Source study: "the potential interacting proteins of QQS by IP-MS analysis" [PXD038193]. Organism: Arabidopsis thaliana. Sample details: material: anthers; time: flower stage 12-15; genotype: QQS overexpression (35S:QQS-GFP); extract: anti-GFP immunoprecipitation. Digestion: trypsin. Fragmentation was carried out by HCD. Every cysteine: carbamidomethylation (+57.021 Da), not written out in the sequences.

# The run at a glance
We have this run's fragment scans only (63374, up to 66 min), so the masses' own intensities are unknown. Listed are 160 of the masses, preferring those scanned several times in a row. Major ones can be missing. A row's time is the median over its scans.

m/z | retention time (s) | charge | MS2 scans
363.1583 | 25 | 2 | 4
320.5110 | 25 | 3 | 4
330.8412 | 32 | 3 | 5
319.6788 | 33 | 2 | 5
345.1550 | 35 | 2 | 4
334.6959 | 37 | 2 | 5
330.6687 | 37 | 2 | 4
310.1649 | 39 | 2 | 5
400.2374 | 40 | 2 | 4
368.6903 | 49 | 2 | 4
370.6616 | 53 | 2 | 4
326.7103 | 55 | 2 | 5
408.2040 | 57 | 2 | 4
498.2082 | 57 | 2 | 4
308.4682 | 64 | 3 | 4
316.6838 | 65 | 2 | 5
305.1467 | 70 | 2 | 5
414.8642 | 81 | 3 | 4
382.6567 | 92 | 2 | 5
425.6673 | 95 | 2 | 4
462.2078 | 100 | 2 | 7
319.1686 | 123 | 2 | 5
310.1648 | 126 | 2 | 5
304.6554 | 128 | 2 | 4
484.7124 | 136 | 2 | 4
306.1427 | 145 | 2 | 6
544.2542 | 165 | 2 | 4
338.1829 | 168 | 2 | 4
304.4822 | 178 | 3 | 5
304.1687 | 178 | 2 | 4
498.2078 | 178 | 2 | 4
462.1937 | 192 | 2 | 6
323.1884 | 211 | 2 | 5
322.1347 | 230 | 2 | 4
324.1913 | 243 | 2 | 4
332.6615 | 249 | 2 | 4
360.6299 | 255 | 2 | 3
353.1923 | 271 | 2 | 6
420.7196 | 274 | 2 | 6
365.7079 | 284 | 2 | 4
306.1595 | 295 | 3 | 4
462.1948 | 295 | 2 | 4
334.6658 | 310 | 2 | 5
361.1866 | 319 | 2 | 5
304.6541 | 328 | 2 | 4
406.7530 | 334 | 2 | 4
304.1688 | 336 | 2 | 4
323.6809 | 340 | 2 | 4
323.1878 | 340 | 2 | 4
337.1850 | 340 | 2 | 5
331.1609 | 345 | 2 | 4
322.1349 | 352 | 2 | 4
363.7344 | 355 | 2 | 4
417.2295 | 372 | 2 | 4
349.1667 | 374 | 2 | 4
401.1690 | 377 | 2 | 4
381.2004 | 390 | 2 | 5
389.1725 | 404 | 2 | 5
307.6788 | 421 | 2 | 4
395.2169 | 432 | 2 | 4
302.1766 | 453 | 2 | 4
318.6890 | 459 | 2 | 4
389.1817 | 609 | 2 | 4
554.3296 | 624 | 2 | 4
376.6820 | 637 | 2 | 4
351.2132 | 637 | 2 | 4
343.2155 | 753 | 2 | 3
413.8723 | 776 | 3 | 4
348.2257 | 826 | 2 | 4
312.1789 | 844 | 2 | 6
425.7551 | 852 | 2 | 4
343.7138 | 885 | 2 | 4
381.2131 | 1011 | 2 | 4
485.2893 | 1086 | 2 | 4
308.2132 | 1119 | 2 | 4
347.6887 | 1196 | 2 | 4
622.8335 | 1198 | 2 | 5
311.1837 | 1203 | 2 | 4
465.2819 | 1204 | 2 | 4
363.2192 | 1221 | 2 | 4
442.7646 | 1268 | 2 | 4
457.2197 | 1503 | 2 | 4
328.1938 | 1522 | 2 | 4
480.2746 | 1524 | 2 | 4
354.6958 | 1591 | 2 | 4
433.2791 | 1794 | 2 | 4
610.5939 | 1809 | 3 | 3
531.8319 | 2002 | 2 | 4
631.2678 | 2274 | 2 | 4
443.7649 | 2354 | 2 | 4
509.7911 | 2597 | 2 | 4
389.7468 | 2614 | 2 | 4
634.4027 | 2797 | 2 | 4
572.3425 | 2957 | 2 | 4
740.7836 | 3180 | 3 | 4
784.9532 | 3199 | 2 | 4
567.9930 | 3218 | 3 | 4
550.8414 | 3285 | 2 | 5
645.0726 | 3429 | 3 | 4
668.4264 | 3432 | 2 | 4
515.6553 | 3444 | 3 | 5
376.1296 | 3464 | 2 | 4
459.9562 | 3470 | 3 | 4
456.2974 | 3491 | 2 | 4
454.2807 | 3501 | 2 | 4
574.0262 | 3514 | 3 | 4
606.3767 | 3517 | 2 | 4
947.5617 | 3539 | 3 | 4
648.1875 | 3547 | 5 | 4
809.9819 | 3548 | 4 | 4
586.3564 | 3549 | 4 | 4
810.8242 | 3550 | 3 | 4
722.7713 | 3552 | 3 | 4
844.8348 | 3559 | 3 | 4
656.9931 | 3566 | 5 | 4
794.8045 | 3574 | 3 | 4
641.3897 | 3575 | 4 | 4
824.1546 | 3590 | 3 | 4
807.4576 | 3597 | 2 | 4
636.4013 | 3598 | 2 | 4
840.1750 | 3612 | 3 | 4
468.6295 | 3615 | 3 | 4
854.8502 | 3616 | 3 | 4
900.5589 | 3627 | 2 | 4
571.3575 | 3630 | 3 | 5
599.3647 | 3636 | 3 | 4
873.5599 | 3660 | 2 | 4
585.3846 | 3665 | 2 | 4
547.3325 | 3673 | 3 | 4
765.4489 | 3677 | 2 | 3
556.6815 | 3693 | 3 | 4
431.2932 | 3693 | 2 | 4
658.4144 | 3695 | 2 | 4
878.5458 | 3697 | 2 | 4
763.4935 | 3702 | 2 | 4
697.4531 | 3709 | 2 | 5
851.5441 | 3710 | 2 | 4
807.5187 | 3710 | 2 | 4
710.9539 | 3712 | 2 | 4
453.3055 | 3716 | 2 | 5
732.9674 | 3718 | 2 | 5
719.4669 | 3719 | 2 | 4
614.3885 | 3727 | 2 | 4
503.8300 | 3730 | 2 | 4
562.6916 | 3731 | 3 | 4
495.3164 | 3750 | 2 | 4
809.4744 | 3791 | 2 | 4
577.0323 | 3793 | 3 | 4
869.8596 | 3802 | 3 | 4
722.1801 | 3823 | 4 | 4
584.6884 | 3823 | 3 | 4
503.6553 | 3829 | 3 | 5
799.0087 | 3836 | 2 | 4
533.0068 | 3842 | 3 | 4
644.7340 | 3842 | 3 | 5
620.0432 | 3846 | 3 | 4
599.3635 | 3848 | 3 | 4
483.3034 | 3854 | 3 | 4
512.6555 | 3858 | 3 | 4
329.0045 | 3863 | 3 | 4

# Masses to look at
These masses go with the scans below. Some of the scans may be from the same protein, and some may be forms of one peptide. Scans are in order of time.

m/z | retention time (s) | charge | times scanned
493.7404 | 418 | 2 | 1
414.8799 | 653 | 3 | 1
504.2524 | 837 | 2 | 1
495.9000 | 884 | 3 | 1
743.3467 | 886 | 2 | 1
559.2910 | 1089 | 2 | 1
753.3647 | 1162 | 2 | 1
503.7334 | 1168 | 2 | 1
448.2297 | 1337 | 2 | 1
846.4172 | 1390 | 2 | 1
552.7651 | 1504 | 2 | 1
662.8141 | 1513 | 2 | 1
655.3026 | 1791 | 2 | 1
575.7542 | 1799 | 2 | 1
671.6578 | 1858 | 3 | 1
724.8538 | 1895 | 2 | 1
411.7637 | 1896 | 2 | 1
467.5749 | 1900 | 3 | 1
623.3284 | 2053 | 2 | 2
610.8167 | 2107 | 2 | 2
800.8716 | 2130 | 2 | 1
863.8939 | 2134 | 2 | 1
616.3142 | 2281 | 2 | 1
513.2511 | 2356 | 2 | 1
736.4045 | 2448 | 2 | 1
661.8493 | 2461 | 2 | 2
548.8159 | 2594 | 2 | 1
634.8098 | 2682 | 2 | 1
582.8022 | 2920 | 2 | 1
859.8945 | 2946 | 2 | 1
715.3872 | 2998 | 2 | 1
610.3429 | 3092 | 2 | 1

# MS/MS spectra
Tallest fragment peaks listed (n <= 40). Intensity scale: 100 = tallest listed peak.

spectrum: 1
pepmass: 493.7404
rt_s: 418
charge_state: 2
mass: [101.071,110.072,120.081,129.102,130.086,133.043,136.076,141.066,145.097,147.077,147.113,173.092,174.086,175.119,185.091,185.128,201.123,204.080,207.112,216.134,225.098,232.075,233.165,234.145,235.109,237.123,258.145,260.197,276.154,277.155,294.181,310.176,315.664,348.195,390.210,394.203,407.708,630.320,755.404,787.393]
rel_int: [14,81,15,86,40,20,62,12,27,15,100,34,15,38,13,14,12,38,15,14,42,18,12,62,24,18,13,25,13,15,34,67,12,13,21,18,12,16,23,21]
Peaks accounted for: y1 +K at 147.113, y2 +I at 260.197, y7 at 755.404, b2 +CA at 232.075, y1-H2O at 129.102, y1-NH3 at 130.086, a1 at 133.043, a2 at 204.080, immonium H at 110.072
Top hit: CAATEHGIK
Assignment confidence: 40%
Next best: something else (60%)
Protein: Small ribosomal subunit protein RACK1z (RACK1A, O24456), if the peptide is right

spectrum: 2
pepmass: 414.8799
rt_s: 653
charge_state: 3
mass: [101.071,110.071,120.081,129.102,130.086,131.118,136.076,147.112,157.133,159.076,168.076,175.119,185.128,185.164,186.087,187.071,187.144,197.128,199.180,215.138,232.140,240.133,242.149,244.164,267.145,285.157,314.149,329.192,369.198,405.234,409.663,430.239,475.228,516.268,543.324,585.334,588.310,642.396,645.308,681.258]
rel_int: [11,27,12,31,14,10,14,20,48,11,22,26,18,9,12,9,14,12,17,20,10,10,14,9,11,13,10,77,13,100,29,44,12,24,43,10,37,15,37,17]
Peaks accounted for: y1 +R at 175.119, y2²⁺ +C at 168.076, y6 at 681.258, y7²⁺ +H at 409.663, a2 at 199.180, immonium H at 110.071
Top hit: IIVVHGSDSCR
Assignment confidence: 75%
Next best: something else (25%)
Protein: At2g36290 (At2g36290, Q84VY8), if the peptide is right
Probably co-isolated: QGVLTPGR/2 at m/z 414.24, with b2 at 186.087, y2 at 232.140, b3 at 285.157, y3 at 329.192, y4 at 430.239, y5 at 543.324, y6 at 642.396

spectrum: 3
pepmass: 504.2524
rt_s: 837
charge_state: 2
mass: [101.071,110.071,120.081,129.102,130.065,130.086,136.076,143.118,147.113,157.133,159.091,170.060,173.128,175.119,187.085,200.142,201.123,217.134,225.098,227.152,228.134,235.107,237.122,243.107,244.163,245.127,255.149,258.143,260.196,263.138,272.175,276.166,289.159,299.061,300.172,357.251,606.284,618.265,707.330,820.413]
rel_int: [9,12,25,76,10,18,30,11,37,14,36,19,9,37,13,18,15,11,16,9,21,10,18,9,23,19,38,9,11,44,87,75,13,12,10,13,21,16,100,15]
Peaks accounted for: no ion series assigned
Top hit: not identified

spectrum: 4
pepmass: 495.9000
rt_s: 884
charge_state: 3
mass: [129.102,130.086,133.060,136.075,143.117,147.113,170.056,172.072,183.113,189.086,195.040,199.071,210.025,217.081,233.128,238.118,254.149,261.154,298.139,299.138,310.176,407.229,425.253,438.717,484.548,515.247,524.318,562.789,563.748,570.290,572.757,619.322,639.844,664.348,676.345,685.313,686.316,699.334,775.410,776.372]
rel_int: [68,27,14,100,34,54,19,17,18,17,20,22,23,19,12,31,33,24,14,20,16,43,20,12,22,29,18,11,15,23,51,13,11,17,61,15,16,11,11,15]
Peaks accounted for: y1 +K at 147.113, y2 +Y at 310.176, y3 +P at 407.229, y4 +Y at 570.290, y5 +D at 685.313, y8²⁺ +TDK at 515.247, y9²⁺ +D at 572.757, y12²⁺ +GGI at 686.316, b2 +NG at 172.072, y1-H2O at 129.102, y1-NH3 at 130.086, y9-H2O²⁺ at 563.748, immonium Y at 136.075
Top hit: NGGIDTDKDYPYK
Assignment confidence: 99%
Next best: none close
Protein: Cysteine proteinase RD21A (RD21A, P43297)

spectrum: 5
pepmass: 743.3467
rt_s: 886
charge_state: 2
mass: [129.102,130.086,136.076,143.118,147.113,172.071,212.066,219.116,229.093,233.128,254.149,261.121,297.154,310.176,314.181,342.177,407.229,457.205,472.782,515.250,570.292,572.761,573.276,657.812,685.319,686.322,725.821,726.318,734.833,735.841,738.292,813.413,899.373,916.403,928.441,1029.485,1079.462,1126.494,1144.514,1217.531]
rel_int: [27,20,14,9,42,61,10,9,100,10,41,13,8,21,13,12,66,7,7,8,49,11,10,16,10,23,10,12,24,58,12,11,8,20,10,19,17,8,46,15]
Same neutral mass as scan 4, at another charge and at about the same time. Recurring here: scan 4's y1, y2, y3, y4, y5, y8²⁺, y9²⁺ and y12²⁺.
Peaks accounted for: y1 +K at 147.113, y2 +Y at 310.176, y3 +P at 407.229, y4 +Y at 570.292, y5 +D at 685.319, y6 +K at 813.413, y7 +D at 928.441, y8 +T at 1029.485, y8²⁺ at 515.250, y9 +D at 1144.514, y9²⁺ at 572.761, y11²⁺ +GI at 657.812, y12²⁺ +G at 686.322, b2 +NG at 172.071, b3 +G at 229.093, b4 +I at 342.177, b5 +D at 457.205, b9 at 916.403, b10 +Y at 1079.462, y1-H2O at 129.102, y1-NH3 at 130.086, y9-H2O at 1126.494, b3-NH3 at 212.066, b9-NH3 at 899.373, a4 at 314.181, precursor-NH3²⁺ at 734.833, int YP-CO at 233.128, int YP at 261.121, immonium Y at 136.076
Top hit: NGGIDTDKDYPYK
Assignment confidence: 99%
Next best: none close
Protein: Cysteine proteinase RD21A (RD21A, P43297)

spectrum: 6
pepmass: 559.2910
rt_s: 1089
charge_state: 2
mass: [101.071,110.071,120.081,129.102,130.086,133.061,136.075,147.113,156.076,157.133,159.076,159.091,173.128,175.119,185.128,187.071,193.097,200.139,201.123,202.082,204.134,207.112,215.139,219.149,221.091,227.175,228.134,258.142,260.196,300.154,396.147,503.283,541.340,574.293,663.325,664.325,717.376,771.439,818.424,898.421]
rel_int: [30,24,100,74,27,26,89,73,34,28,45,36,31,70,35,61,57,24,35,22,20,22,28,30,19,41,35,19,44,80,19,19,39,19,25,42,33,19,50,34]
Peaks accounted for: y1 +K at 147.113, y6 at 717.376, y7 +T at 818.424, b2 +DA at 187.071, b3 +L at 300.154, y1-H2O at 129.102, y1-NH3 at 130.086, y2-NH3 at 258.142, a2 at 159.076, immonium Q at 101.071
Top hit: DALTAEEIQK
Assignment confidence: 90%
Next best: none close
Protein: Probable peroxygenase 7 (PXG7, B3H7A9)

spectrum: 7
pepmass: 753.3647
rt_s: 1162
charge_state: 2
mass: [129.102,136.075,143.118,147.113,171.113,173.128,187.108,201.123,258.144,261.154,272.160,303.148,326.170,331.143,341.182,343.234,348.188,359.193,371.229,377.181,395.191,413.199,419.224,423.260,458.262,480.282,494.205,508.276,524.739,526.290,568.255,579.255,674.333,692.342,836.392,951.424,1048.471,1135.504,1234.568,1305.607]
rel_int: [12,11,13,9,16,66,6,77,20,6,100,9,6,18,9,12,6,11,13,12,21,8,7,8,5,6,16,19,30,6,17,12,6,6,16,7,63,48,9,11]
Peaks accounted for: y1 +K at 147.113, y3 +GG at 261.154, y4 +S at 348.188, y5 +A at 419.224, y6 +C at 579.255, y7 +L at 692.342, y9 +GS at 836.392, y10 +D at 951.424, y11 +P at 1048.471, y11²⁺ at 524.739, y12 +S at 1135.504, y12²⁺ at 568.255, y13 +V at 1234.568, y14 +A at 1305.607, b2 +TV at 201.123, b3 +A at 272.160, b4 +V at 371.229, b5 +S at 458.262, y1-H2O at 129.102, y2-NH3 at 187.108, y7-H2O at 674.333, a2 at 173.128, a4 at 343.234, int VA-CO at 143.118, int VA at 171.113, int AVS at 258.144
Top hit: TVAVSPDGSLCASGGK
Assignment confidence: 99%
Next best: none close
Protein: Small ribosomal subunit protein RACK1z (RACK1A, O24456) (or a close relative)

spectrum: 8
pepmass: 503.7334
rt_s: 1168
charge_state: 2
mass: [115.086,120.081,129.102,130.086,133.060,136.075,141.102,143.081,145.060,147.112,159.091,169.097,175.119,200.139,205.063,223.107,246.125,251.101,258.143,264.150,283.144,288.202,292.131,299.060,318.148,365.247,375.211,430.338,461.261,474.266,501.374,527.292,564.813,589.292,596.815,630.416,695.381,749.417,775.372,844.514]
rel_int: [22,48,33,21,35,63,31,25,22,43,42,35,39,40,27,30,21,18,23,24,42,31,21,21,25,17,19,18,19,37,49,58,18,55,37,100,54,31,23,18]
Peaks accounted for: y1 +R at 175.119, y2 +L at 288.202, y4 +GE at 474.266, y5 +D at 589.292, y6 +W at 775.372, b2 +SG at 145.060, immonium W at 159.091
Top hit: SGSWDGELR
Assignment confidence: 99%
Next best: none close
Protein: Small ribosomal subunit protein RACK1z (RACK1A, O24456) (or a close relative)

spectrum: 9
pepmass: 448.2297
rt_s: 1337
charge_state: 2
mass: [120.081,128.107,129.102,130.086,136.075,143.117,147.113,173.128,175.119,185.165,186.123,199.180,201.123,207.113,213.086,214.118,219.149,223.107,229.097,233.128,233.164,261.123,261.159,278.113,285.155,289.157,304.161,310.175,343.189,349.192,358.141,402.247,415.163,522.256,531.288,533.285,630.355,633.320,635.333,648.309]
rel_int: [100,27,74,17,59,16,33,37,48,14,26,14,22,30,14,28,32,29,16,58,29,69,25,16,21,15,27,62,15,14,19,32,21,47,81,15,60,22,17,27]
Peaks accounted for: y1 +K at 147.113, y2 +Y at 310.175, y4 +PD at 522.256, y5 +I at 635.333, b2 +PY at 261.123, y1-H2O at 129.102, y1-NH3 at 130.086, a2 at 233.128, immonium Y at 136.075
Top hit: PYIPDYK
Assignment confidence: 98%
Next best: none close
Protein: 3-ketoacyl-CoA synthase 10 (FDH, Q570B4)

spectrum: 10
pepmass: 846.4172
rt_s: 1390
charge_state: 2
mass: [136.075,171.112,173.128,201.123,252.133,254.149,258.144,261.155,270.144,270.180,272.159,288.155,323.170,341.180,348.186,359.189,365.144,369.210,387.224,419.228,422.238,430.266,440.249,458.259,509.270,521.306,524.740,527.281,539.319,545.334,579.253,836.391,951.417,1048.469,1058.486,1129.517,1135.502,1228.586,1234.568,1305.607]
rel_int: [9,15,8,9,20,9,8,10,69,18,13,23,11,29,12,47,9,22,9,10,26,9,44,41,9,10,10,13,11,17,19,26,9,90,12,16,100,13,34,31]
Against scan 7, this peptide measures about 186.11 Da heavier. Recurring here: scan 7's y6, y9, y10, y11, y11²⁺, y12, y13 and y14. Shifted by that mass: scan 7's b2 to 387.224 (b4 here), b3 to 458.259 (b5 here).
Peaks accounted for: y3 +GGK at 261.155, y4 +S at 348.186, y5 +A at 419.228, y6 +C at 579.253, y9 +GSL at 836.391, y10 +D at 951.417, y11 +P at 1048.469, y11²⁺ at 524.740, y12 +S at 1135.502, y13 +V at 1234.568, y14 +A at 1305.607, b3 +VST at 288.155, b4 +V at 387.224, b5 +A at 458.259, b3-H2O at 270.144, b4-H2O at 369.210, b5-H2O at 440.249, b6-H2O at 539.319, a5 at 430.266, int VA at 171.112, int TV-CO at 173.128, int TV at 201.123, int TVA-H2O at 254.149, int AVS at 258.144, int VAV at 270.180, int TVA at 272.159, int STVA at 359.189
Top hit: VSTVAVSPDGSLCASGGK
Assignment confidence: 99%
Next best: none close
Protein: Small ribosomal subunit protein RACK1z (RACK1A, O24456)

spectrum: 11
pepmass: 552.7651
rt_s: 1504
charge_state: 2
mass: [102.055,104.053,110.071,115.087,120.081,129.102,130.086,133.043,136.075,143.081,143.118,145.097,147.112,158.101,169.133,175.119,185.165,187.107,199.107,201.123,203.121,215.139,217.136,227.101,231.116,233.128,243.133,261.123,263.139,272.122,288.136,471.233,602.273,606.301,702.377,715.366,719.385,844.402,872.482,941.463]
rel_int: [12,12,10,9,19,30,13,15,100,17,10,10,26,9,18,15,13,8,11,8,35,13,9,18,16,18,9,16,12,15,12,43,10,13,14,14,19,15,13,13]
Peaks accounted for: y1 +K at 147.112, y4 +YYE at 602.273, y5 +I at 715.366, y6 +E at 844.402, y7 +P at 941.463, y7²⁺ at 471.233, b2 +YP at 261.123, y1-H2O at 129.102, y1-NH3 at 130.086, a2 at 233.128, immonium E at 102.055, immonium Y at 136.075
Top hit: YPEIYYEK
Assignment confidence: 99%
Next best: none close
Protein: Isocitrate dehydrogenase [NAD] catalytic subunit 6, mitochondrial (IDH6, Q8LG77)

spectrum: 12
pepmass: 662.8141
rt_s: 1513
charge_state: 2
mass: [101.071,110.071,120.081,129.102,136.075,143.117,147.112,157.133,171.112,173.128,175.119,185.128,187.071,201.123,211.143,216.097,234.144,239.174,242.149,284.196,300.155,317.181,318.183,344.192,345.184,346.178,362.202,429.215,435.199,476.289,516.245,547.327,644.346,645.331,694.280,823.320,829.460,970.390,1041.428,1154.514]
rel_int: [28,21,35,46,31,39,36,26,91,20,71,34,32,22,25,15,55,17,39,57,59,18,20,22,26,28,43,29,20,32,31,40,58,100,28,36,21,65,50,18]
Peaks accounted for: y1 +K at 147.112, y2 +S at 234.144, y6 at 694.280, y7 +E at 823.320, y8 +F at 970.390, y9 +A at 1041.428, y10 +L at 1154.514, b2 +VA at 171.112, b3 +L at 284.196, y1-H2O at 129.102, a2 at 143.117, immonium F at 120.081
Top hit: VALAFEDNCASK
Assignment confidence: 99%
Next best: none close
Protein: AAA+ ATPase domain-containing protein (At4g02480, A0A178UYB6)

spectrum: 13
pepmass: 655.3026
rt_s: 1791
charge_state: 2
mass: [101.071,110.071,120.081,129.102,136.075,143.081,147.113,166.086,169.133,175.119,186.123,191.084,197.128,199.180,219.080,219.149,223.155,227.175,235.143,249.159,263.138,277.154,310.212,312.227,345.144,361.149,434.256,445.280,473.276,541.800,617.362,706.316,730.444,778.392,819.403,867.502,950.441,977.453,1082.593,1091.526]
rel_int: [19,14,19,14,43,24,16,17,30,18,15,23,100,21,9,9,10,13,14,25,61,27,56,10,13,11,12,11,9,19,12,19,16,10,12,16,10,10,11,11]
Peaks accounted for: y1 +K at 147.113, y6 at 778.392, y10 at 1091.526, b2 +SM at 219.080, y1-H2O at 129.102, a2 at 191.084, immonium Q at 101.071
Top hit: SMGGQATWACLK
Assignment confidence: 55%
Next best: something else (45%)
Protein: At2g36290 (At2g36290, Q84VY8), if the peptide is right

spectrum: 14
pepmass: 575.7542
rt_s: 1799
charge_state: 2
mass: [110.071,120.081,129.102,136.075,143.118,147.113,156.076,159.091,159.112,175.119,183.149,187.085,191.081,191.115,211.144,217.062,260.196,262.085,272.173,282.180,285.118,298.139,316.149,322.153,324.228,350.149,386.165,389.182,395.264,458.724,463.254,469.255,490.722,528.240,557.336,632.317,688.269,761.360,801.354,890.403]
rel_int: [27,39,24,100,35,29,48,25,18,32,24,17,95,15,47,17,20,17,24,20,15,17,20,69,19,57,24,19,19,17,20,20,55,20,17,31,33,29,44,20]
Peaks accounted for: y1 +H at 156.076, y2 +E at 285.118, y3 +T at 386.165, y5 +AA at 528.240, y6 +C at 688.269, y7 +L at 801.354, b2 +YW at 350.149, a2 at 322.153, immonium H at 110.071, immonium Y at 136.075, immonium W at 159.091
Top hit: YWLCAATEH
Assignment confidence: 99%
Next best: none close
Protein: Small ribosomal subunit protein RACK1z (RACK1A, O24456)

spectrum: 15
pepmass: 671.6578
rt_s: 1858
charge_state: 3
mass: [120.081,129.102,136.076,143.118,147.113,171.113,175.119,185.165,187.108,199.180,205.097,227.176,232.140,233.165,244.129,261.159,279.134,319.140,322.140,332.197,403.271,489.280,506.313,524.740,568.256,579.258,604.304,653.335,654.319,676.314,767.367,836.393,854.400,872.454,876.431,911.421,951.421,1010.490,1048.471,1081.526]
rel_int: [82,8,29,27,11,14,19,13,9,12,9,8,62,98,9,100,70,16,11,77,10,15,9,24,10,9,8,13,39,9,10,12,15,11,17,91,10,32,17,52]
Compared with scan 10, the neutral mass is about 321.13 Da heavier. Recurring here: that scan's y6, y9, y10, y11 and y11²⁺.
Peaks accounted for: y1 +K at 147.113, y6 at 579.258, y9 +GSL at 836.393, y10 +D at 951.421, y11 +P at 1048.471, y11²⁺ at 524.740, y12²⁺ +S at 568.256, b3 +TGY at 322.140, y1-H2O at 129.102, y2-NH3 at 187.108, y3-NH3 at 244.129, immonium Y at 136.076
Top hit: TGYVSTVAVSPDGSLCASGGK
Assignment confidence: 90%
Next best: none close
Protein: Small ribosomal subunit protein RACK1z (RACK1A, O24456)

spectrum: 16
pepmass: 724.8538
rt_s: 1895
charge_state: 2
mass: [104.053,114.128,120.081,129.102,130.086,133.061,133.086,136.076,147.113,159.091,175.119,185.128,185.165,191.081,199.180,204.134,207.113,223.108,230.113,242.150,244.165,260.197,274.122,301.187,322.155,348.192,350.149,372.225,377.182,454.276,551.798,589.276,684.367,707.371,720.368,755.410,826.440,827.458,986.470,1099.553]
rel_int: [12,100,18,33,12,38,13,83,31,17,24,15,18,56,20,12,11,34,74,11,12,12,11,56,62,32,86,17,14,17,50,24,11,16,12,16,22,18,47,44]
Relative to scan 14, this peptide measures about 298.20 Da heavier. Recurring here: scan 14's b2. Shifted by that mass: that scan's y1 to 454.276 (y4 here), y3 to 684.367 (y6 here), y5 to 826.440 (y8 here), y6 to 986.470 (y9 here), y7 to 1099.553 (y10 here).
Peaks accounted for: y1 +K at 147.113, y2 +I at 260.197, y4 +HG at 454.276, y6 +TE at 684.367, y7 +A at 755.410, y8 +A at 826.440, y9 +C at 986.470, y10 +L at 1099.553, b2 +YW at 350.149, y1-H2O at 129.102, y1-NH3 at 130.086, a2 at 322.155, immonium Y at 136.076, immonium W at 159.091
Top hit: YWLCAATEHGIK
Assignment confidence: 99%
Next best: none close
Protein: Small ribosomal subunit protein RACK1z (RACK1A, O24456)

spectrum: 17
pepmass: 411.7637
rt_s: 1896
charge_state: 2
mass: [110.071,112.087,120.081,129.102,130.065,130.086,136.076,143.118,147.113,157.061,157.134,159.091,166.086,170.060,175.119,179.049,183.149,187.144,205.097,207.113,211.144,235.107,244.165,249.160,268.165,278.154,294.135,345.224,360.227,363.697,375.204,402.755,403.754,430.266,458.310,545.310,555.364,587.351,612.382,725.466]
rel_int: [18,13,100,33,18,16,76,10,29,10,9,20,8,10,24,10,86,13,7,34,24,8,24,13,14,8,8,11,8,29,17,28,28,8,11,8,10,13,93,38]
Peaks accounted for: y1 +R at 175.119, y3 +GL at 345.224, y4 +L at 458.310, y5 +P at 555.364, y6 +G at 612.382, y7 +L at 725.466, b2 +PL at 211.144, b3 +G at 268.165, a2 at 183.149, precursor-H2O²⁺ at 402.755, immonium R-NH3 at 112.087
Top hit: PLGPLGLR
Assignment confidence: 99%
Next best: none close
Protein: Exocyst complex component EXO84B (EXO84B, Q9LTB0)

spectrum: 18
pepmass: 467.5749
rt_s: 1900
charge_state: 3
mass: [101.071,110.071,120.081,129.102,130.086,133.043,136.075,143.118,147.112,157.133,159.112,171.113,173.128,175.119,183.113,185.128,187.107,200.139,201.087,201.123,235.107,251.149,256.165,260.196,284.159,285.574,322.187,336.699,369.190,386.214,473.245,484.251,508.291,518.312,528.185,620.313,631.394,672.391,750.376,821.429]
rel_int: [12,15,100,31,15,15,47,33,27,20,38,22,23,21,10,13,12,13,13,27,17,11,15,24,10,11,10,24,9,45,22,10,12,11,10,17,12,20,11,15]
Peaks accounted for: y1 +R at 175.119, y3 +PN at 386.214, y4 +S at 473.245, y5 +F at 620.313, b2 +SV at 187.107, b5 +IHA at 508.291, y3-NH3 at 369.190, a2 at 159.112, int IHA at 322.187, immonium H at 110.071, immonium F at 120.081, immonium C(cam) at 133.043
Top hit: SVIHALCFSPNR
Assignment confidence: 99%
Next best: none close
Protein: Small ribosomal subunit protein RACK1z (RACK1A, O24456)

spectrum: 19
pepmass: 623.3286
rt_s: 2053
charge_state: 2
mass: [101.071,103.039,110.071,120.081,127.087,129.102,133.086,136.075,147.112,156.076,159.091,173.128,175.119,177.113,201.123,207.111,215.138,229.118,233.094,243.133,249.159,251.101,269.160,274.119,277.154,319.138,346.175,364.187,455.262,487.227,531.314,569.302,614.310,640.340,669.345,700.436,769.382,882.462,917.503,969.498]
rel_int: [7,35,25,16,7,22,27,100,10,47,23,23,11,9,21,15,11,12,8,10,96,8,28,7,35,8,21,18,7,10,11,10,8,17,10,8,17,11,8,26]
Peaks accounted for: y1 +H at 156.076, y2 +I at 269.160, y4 +SV at 455.262, y5 +N at 569.302, y6 +A at 640.340, y7 +E at 769.382, y8 +L at 882.462, y9 +S at 969.498, b2 +LY at 277.154, b3 +S at 364.187, b3-H2O at 346.175, a2 at 249.159, int SL-CO at 173.128, int SL at 201.123, int LE-CO at 215.138, int LE at 243.133, int YS at 251.101, immonium H at 110.071, immonium Y at 136.075
Top hit: LYSLEANSVIH
Assignment confidence: 99%
Next best: none close
Protein: Small ribosomal subunit protein RACK1z (RACK1A, O24456)

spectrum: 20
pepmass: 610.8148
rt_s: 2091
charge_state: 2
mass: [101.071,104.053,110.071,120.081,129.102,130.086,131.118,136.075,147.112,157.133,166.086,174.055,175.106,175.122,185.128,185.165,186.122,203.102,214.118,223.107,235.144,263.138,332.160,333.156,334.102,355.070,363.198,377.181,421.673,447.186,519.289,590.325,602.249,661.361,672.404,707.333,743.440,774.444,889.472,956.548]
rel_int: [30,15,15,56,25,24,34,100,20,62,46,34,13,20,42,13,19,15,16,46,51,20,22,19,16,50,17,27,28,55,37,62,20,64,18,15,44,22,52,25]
Peaks accounted for: y3 +STR at 363.198, y5 +GV at 519.289, y6 +A at 590.325, y7 +A at 661.361, y8 +L at 774.444, y9 +D at 889.472, b2 +LW[Dioxidation] at 332.160, b3 +D at 447.186
Top hit: LW[Dioxidation]DLAAGVSTR
Assignment confidence: 90%
Next best: none close
Protein: Small ribosomal subunit protein RACK1z (RACK1A, O24456)

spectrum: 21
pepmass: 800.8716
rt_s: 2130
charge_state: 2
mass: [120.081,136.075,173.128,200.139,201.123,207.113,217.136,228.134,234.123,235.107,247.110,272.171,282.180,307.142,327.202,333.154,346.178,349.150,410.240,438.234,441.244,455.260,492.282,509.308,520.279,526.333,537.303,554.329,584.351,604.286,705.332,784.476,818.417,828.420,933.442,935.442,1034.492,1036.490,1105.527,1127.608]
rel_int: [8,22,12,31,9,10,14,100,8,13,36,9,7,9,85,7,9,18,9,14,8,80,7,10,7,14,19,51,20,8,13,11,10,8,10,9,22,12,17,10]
Peaks accounted for: y2 +PR at 272.171, y5 +TAC at 604.286, y6 +T at 705.332, y7 +L at 818.417, y8 +D at 933.442, y9 +T at 1034.492, y10 +A at 1105.527, b2 +YA at 235.107, b3 +N at 349.150, a2 at 207.113, int ANF at 333.154, immonium F at 120.081, immonium Y at 136.075
Top hit: YANFATDLTTACPR
Assignment confidence: 99%
Next best: none close
Protein: AAA+ ATPase domain-containing protein (At4g02480, A0A178UYB6)

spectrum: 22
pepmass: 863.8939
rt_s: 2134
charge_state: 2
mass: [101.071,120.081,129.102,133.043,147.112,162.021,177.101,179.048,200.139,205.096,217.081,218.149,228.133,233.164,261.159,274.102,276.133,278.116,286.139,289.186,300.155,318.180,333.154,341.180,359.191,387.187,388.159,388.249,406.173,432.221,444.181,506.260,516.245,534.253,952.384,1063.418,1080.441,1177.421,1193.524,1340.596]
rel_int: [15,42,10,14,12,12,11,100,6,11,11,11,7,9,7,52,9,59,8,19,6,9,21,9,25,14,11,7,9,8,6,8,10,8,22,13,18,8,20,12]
Peaks accounted for: y1 +K at 147.112, y2 +A at 218.149, y3 +A at 289.186, y8 at 952.384, y9 +Q at 1080.441, y10 +L at 1193.524, y11 +F at 1340.596, b2 +TD at 217.081, b3 +G at 274.102, b4 +L at 387.187, b5 +F at 534.253, y1-H2O at 129.102, y2-H2O at 200.139, y9-NH3 at 1063.418, b5-H2O at 516.245, a4 at 359.191, a5 at 506.260, int LF-CO at 233.164, int LF at 261.159, int DGL at 286.139, int EVA at 300.155, int GLF at 318.180, immonium Q at 101.071, immonium F at 120.081, immonium C(cam) at 133.043
Top hit: TDGLFLQCCDEVAAK
Assignment confidence: 99%
Next best: none close
Protein: Isocitrate dehydrogenase [NAD] catalytic subunit 6, mitochondrial (IDH6, Q8LG77)

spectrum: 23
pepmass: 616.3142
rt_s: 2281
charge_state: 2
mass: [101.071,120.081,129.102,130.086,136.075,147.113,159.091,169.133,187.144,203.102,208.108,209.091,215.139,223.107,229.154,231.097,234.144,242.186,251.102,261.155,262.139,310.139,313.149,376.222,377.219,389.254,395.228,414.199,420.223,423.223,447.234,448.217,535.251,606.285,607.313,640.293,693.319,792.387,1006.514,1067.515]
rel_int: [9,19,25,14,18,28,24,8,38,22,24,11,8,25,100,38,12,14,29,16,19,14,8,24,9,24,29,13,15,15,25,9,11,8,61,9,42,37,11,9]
Peaks accounted for: y1 +K at 147.113, y2 +D at 262.139, y3 +W at 448.217, y4 +S at 535.251, y5 +A at 606.285, y6 +S at 693.319, y7 +V at 792.387, y9 +TI at 1006.514, y1-H2O at 129.102, y1-NH3 at 130.086, b2-H2O at 208.108, b2-NH3 at 209.091, b3-NH3 at 310.139, b4-NH3 at 423.223, b10-H2O at 1067.515, a1 at 101.071, precursor-H2O²⁺ at 607.313, immonium W at 159.091
Top hit: QPTIVSASWDK
Assignment confidence: 90%
Next best: none close
Protein: Small ribosomal subunit protein RACK1z (RACK1A, O24456)

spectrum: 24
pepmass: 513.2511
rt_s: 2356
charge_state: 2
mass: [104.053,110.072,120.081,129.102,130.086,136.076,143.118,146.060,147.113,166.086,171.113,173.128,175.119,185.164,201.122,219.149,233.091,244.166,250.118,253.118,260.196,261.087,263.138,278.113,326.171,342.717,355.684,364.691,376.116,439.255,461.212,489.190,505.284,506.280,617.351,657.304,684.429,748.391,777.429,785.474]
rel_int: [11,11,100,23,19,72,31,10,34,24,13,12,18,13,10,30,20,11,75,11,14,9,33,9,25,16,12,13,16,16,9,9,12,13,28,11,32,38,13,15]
Peaks accounted for: y1 +K at 147.113, y2 +L at 260.196, y5 +EDL at 617.351, y6 +M at 748.391, b2 +NY at 278.113, y1-H2O at 129.102, y1-NH3 at 130.086, b2-NH3 at 261.087, a2 at 250.118, int MED at 376.116, immonium M at 104.053, immonium Y at 136.076
Top hit: NYMEDLLK
Assignment confidence: 99%
Next best: none close
Protein: COP9 signalosome complex subunit 2 (CSN2, Q8W207)

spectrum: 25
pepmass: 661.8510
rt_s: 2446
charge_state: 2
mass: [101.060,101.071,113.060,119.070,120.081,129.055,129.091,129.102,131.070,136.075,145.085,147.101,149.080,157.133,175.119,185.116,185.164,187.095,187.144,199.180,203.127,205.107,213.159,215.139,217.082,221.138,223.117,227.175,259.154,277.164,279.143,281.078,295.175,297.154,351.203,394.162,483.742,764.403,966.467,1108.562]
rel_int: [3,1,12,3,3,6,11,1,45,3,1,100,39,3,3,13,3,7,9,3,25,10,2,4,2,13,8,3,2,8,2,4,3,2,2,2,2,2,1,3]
Peaks accounted for: y3 +GFK at 351.203, y10 at 1108.562, b2 +TL at 215.139, y1-H2O at 129.102, a2 at 187.144, immonium Q at 101.071, immonium F at 120.081
Top hit: TLSDLQNLSGFK
Assignment confidence: 60%
Next best: something else (40%)
Protein: Protein CHROMATIN REMODELING 5 (CHR5, F4IV99), if the peptide is right

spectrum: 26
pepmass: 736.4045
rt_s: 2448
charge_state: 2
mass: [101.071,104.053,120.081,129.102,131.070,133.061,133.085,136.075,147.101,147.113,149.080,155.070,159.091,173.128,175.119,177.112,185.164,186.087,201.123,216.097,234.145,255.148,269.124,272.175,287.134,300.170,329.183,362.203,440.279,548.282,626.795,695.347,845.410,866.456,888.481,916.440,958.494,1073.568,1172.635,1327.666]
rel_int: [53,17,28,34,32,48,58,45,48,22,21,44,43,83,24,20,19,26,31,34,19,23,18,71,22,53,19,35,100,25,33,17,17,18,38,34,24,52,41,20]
Peaks accounted for: y1 +R at 175.119, y9 at 888.481, y12 +GGA at 1073.568, y13 +V at 1172.635, b2 +WL at 300.170, a2 at 272.175, int GGA at 186.087, int GAS at 216.097, int TGGA at 287.134, immonium W at 159.091
Top hit: WLVGGASNTGGAILR
Assignment confidence: 90%
Next best: none close
Protein: D-ribulose kinase (XK1, Q8L794)
Probably co-isolated: SIQM[Oxidation]EGLFWGASK/2 at m/z 735.36, with y1 at 147.113, b2 at 201.123, y2 at 234.145, b3 at 329.183, y4 at 362.203, y5 at 548.282, y6 at 695.347

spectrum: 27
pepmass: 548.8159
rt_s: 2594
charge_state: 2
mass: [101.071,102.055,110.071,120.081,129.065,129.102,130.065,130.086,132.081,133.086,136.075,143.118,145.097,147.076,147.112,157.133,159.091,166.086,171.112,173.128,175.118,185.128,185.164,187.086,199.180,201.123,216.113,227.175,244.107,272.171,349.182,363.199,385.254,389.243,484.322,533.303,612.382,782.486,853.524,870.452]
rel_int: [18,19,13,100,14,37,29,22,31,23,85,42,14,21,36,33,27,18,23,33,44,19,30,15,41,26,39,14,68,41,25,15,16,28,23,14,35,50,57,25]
Peaks accounted for: y1 +R at 175.118, y2 +P at 272.171, y3 +I at 385.254, y4 +V at 484.322, y5 +Q at 612.382, y7 +GL at 782.486, y8 +A at 853.524, b2 +GW at 244.107, a2 at 216.113, immonium Q at 101.071, immonium W at 159.091
Top hit: GWAGLQVIPR
Assignment confidence: 99%
Next best: none close
Protein: Beta-fructofuranosidase, insoluble isoenzyme CWINV4 (CWINV4, Q8W413)

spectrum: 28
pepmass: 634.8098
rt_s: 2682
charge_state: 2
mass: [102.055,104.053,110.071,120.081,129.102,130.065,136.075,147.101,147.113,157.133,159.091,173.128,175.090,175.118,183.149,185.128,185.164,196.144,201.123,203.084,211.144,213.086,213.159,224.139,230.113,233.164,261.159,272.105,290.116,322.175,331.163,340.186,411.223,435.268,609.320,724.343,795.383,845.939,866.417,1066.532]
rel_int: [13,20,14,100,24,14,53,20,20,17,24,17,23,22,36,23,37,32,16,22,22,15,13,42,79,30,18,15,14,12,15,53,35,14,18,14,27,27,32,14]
Peaks accounted for: y1 +R at 175.118, y5 at 609.320, y6 +D at 724.343, y7 +A at 795.383, y8 +A at 866.417, y10 +SL at 1066.532, b2 +MA at 203.084, b3 +S at 290.116, b3-H2O at 272.105, a2 at 175.090, immonium M at 104.053, immonium F at 120.081
Top hit: MASLAADMFVGR
Assignment confidence: 99%
Next best: none close
Protein: Exocyst complex component EXO84B (EXO84B, Q9LTB0)

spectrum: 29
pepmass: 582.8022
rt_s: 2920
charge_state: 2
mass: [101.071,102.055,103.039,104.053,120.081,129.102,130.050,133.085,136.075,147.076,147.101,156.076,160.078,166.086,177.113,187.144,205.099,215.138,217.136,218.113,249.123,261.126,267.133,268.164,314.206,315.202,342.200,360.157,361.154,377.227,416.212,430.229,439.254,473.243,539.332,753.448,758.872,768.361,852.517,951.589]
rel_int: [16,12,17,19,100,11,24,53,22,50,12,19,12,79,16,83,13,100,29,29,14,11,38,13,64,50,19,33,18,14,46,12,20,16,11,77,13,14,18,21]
Peaks accounted for: y1 +Q at 147.076, y2 +A at 218.113, y4 +PT at 416.212, b3 +MID at 360.157, b4 +I at 473.243, y1-NH3 at 130.050, a2 at 217.136, int IDI at 342.200, immonium Q at 101.071, immonium M at 104.053, immonium Y at 136.075
Top hit: MIDILYPTAQ
Assignment confidence: 99%
Next best: none close
Protein: Small ribosomal subunit protein uS10c (RPS10, Q9LK61)

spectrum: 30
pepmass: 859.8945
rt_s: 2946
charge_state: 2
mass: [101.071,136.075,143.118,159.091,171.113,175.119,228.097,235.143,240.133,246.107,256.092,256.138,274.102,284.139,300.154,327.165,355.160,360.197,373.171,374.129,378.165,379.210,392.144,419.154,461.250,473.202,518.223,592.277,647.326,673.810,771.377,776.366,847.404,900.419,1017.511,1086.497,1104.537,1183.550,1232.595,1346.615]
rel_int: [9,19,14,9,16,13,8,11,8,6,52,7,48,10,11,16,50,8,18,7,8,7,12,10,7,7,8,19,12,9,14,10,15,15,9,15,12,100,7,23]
Peaks accounted for: y1 +R at 175.119, y3 +GF at 379.210, y6 +TYQ at 771.377, y7 +E at 900.419, y8 +W at 1086.497, y9 +P at 1183.550, y9²⁺ at 592.277, y10 +Y at 1346.615, y10²⁺ at 673.810, b3 +DGT at 274.102, b4 +V at 373.171, b3-H2O at 256.092, b4-H2O at 355.160, b5-H2O at 518.223, a3 at 246.107, int PW at 284.139, immonium Q at 101.071, immonium Y at 136.075, immonium W at 159.091
Top hit: DGTVYPWETYQGFR
Assignment confidence: 99%
Next best: none close
Protein: Probable peroxygenase 7 (PXG7, B3H7A9)

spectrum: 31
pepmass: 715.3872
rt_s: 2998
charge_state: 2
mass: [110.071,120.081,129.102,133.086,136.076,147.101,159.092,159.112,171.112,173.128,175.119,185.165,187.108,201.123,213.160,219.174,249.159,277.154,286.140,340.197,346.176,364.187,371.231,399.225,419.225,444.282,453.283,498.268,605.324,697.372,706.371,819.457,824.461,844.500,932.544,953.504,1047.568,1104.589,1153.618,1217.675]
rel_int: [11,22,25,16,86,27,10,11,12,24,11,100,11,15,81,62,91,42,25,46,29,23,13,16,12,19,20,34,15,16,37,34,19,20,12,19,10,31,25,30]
Relative to scan 19, the neutral mass is about 184.12 Da heavier. The peaks in common include scan 19's b2 and b3. Shifted by that mass: scan 19's y1 to 340.197 (y3 here), y2 to 453.283 (y4 here), y6 to 824.461 (y8 here), y7 to 953.504 (y9 here), y9 to 1153.618 (y11 here).
Peaks accounted for: y3 +HAL at 340.197, y4 +I at 453.283, y8 at 824.461, y9 +E at 953.504, y11 +SL at 1153.618, b2 +LY at 277.154, b3 +S at 364.187, b3-H2O at 346.176, a2 at 249.159, immonium H at 110.071, immonium Y at 136.076
Top hit: LYSLEANSVIHAL
Assignment confidence: 99%
Next best: none close
Protein: Small ribosomal subunit protein RACK1z (RACK1A, O24456)

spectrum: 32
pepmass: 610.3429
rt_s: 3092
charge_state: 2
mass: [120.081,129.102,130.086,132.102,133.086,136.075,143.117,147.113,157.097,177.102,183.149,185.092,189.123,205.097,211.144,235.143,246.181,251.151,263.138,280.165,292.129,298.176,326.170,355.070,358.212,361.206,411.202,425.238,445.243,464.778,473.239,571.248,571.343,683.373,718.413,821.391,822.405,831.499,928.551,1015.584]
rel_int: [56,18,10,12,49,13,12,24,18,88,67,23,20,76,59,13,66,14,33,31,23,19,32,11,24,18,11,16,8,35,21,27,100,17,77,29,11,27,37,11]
Peaks accounted for: y1 +K at 147.113, y2 +V at 246.181, y3 +D at 361.206, y5 +PI at 571.343, y6 +F at 718.413, y7 +L at 831.499, y8 +P at 928.551, y8²⁺ at 464.778, y9 +S at 1015.584, b2 +GF at 205.097, b3 +S at 292.129, y1-H2O at 129.102, y1-NH3 at 130.086, a2 at 177.102, int SP-CO at 157.097, int PL-CO at 183.149, int SP at 185.092, int PL at 211.144, int SPL-H2O at 280.165, int SPL at 298.176, int PID at 326.170, int PLF at 358.212, int PIDV at 425.238, int FSPL at 445.243, int FPID at 473.239, int PLFPID at 683.373, immonium F at 120.081
Top hit: GFSPLFPIDVK
Assignment confidence: 99%
Next best: none close
Protein: Probable peroxygenase 7 (PXG7, B3H7A9)

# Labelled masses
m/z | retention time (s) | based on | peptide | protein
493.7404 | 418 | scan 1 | CAATEHGIK (only a guess) | RACK1A, if the peptide is right
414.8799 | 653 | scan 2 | IIVVHGSDSCR (uncertain) | At2g36290 (Q84VY8), if the peptide is right
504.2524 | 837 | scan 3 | unknown | -
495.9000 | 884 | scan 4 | NGGIDTDKDYPYK | RD21A
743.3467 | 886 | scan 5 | NGGIDTDKDYPYK | RD21A
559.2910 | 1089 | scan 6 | DALTAEEIQK | PXG7
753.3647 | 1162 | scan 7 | TVAVSPDGSLCASGGK | RACK1A (or a close relative)
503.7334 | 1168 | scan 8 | SGSWDGELR | RACK1A (or a close relative)
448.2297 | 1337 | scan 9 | PYIPDYK | FDH
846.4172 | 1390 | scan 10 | VSTVAVSPDGSLCASGGK | RACK1A
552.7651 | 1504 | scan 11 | YPEIYYEK | IDH6
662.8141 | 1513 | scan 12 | VALAFEDNCASK | AAA+ ATPase domain-containing protein (A0A178UYB6)
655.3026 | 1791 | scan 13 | SMGGQATWACLK (uncertain) | At2g36290 (Q84VY8), if the peptide is right
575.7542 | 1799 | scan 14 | YWLCAATEH | RACK1A
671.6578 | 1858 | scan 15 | TGYVSTVAVSPDGSLCASGGK | RACK1A
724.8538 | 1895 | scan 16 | YWLCAATEHGIK | RACK1A
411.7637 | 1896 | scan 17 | PLGPLGLR | EXO84B
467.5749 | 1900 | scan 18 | SVIHALCFSPNR | RACK1A
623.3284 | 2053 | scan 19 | LYSLEANSVIH | RACK1A
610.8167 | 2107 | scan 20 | LW[Dioxidation]DLAAGVSTR | RACK1A
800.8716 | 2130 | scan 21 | YANFATDLTTACPR | AAA+ ATPase domain-containing protein (A0A178UYB6)
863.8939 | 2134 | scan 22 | TDGLFLQCCDEVAAK | IDH6
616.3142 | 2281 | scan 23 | QPTIVSASWDK | RACK1A
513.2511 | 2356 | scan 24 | NYMEDLLK | CSN2
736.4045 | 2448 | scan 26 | WLVGGASNTGGAILR | XK1
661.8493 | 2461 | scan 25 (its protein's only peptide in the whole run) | TLSDLQNLSGFK (uncertain) | CHR5, if the peptide is right (rests on one peptide)
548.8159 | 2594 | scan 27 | GWAGLQVIPR | CWINV4
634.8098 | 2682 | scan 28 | MASLAADMFVGR | EXO84B
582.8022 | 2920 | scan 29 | MIDILYPTAQ | RPS10
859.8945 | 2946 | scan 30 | DGTVYPWETYQGFR | PXG7
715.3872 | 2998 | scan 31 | LYSLEANSVIHAL | RACK1A
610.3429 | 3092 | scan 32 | GFSPLFPIDVK | PXG7

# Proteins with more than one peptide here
- Scans 6, 30 and 32: 3 peptides of Probable peroxygenase 7 (PXG7, B3H7A9). These scans cover residues 42-55, 84-94 and 132-141 of its 210 residues.
- Scans 7, 8, 10, 14, 15, 16, 18, 19, 20, 23 and 31: 11 peptides of Small ribosomal subunit protein RACK1z (RACK1A, O24456). These scans cover residues 80-99, 164-174, 194-214 and 229-259 of its 327 residues. 2 of the peptides could also come from a close relative. Scan 1 may belong here too.
- Scans 11 and 22: 2 peptides of Isocitrate dehydrogenase [NAD] catalytic subunit 6, mitochondrial (IDH6, Q8LG77). These scans cover residues 219-241 of its 374 residues.
- Scans 12 and 21: 2 peptides of AAA+ ATPase domain-containing protein (At4g02480, A0A178UYB6). These scans cover residues 489-502 and 646-657 of its 1265 residues.
- Scans 17 and 28: 2 peptides of Exocyst complex component EXO84B (EXO84B, Q9LTB0). These scans cover residues 601-612 and 647-654 of its 752 residues.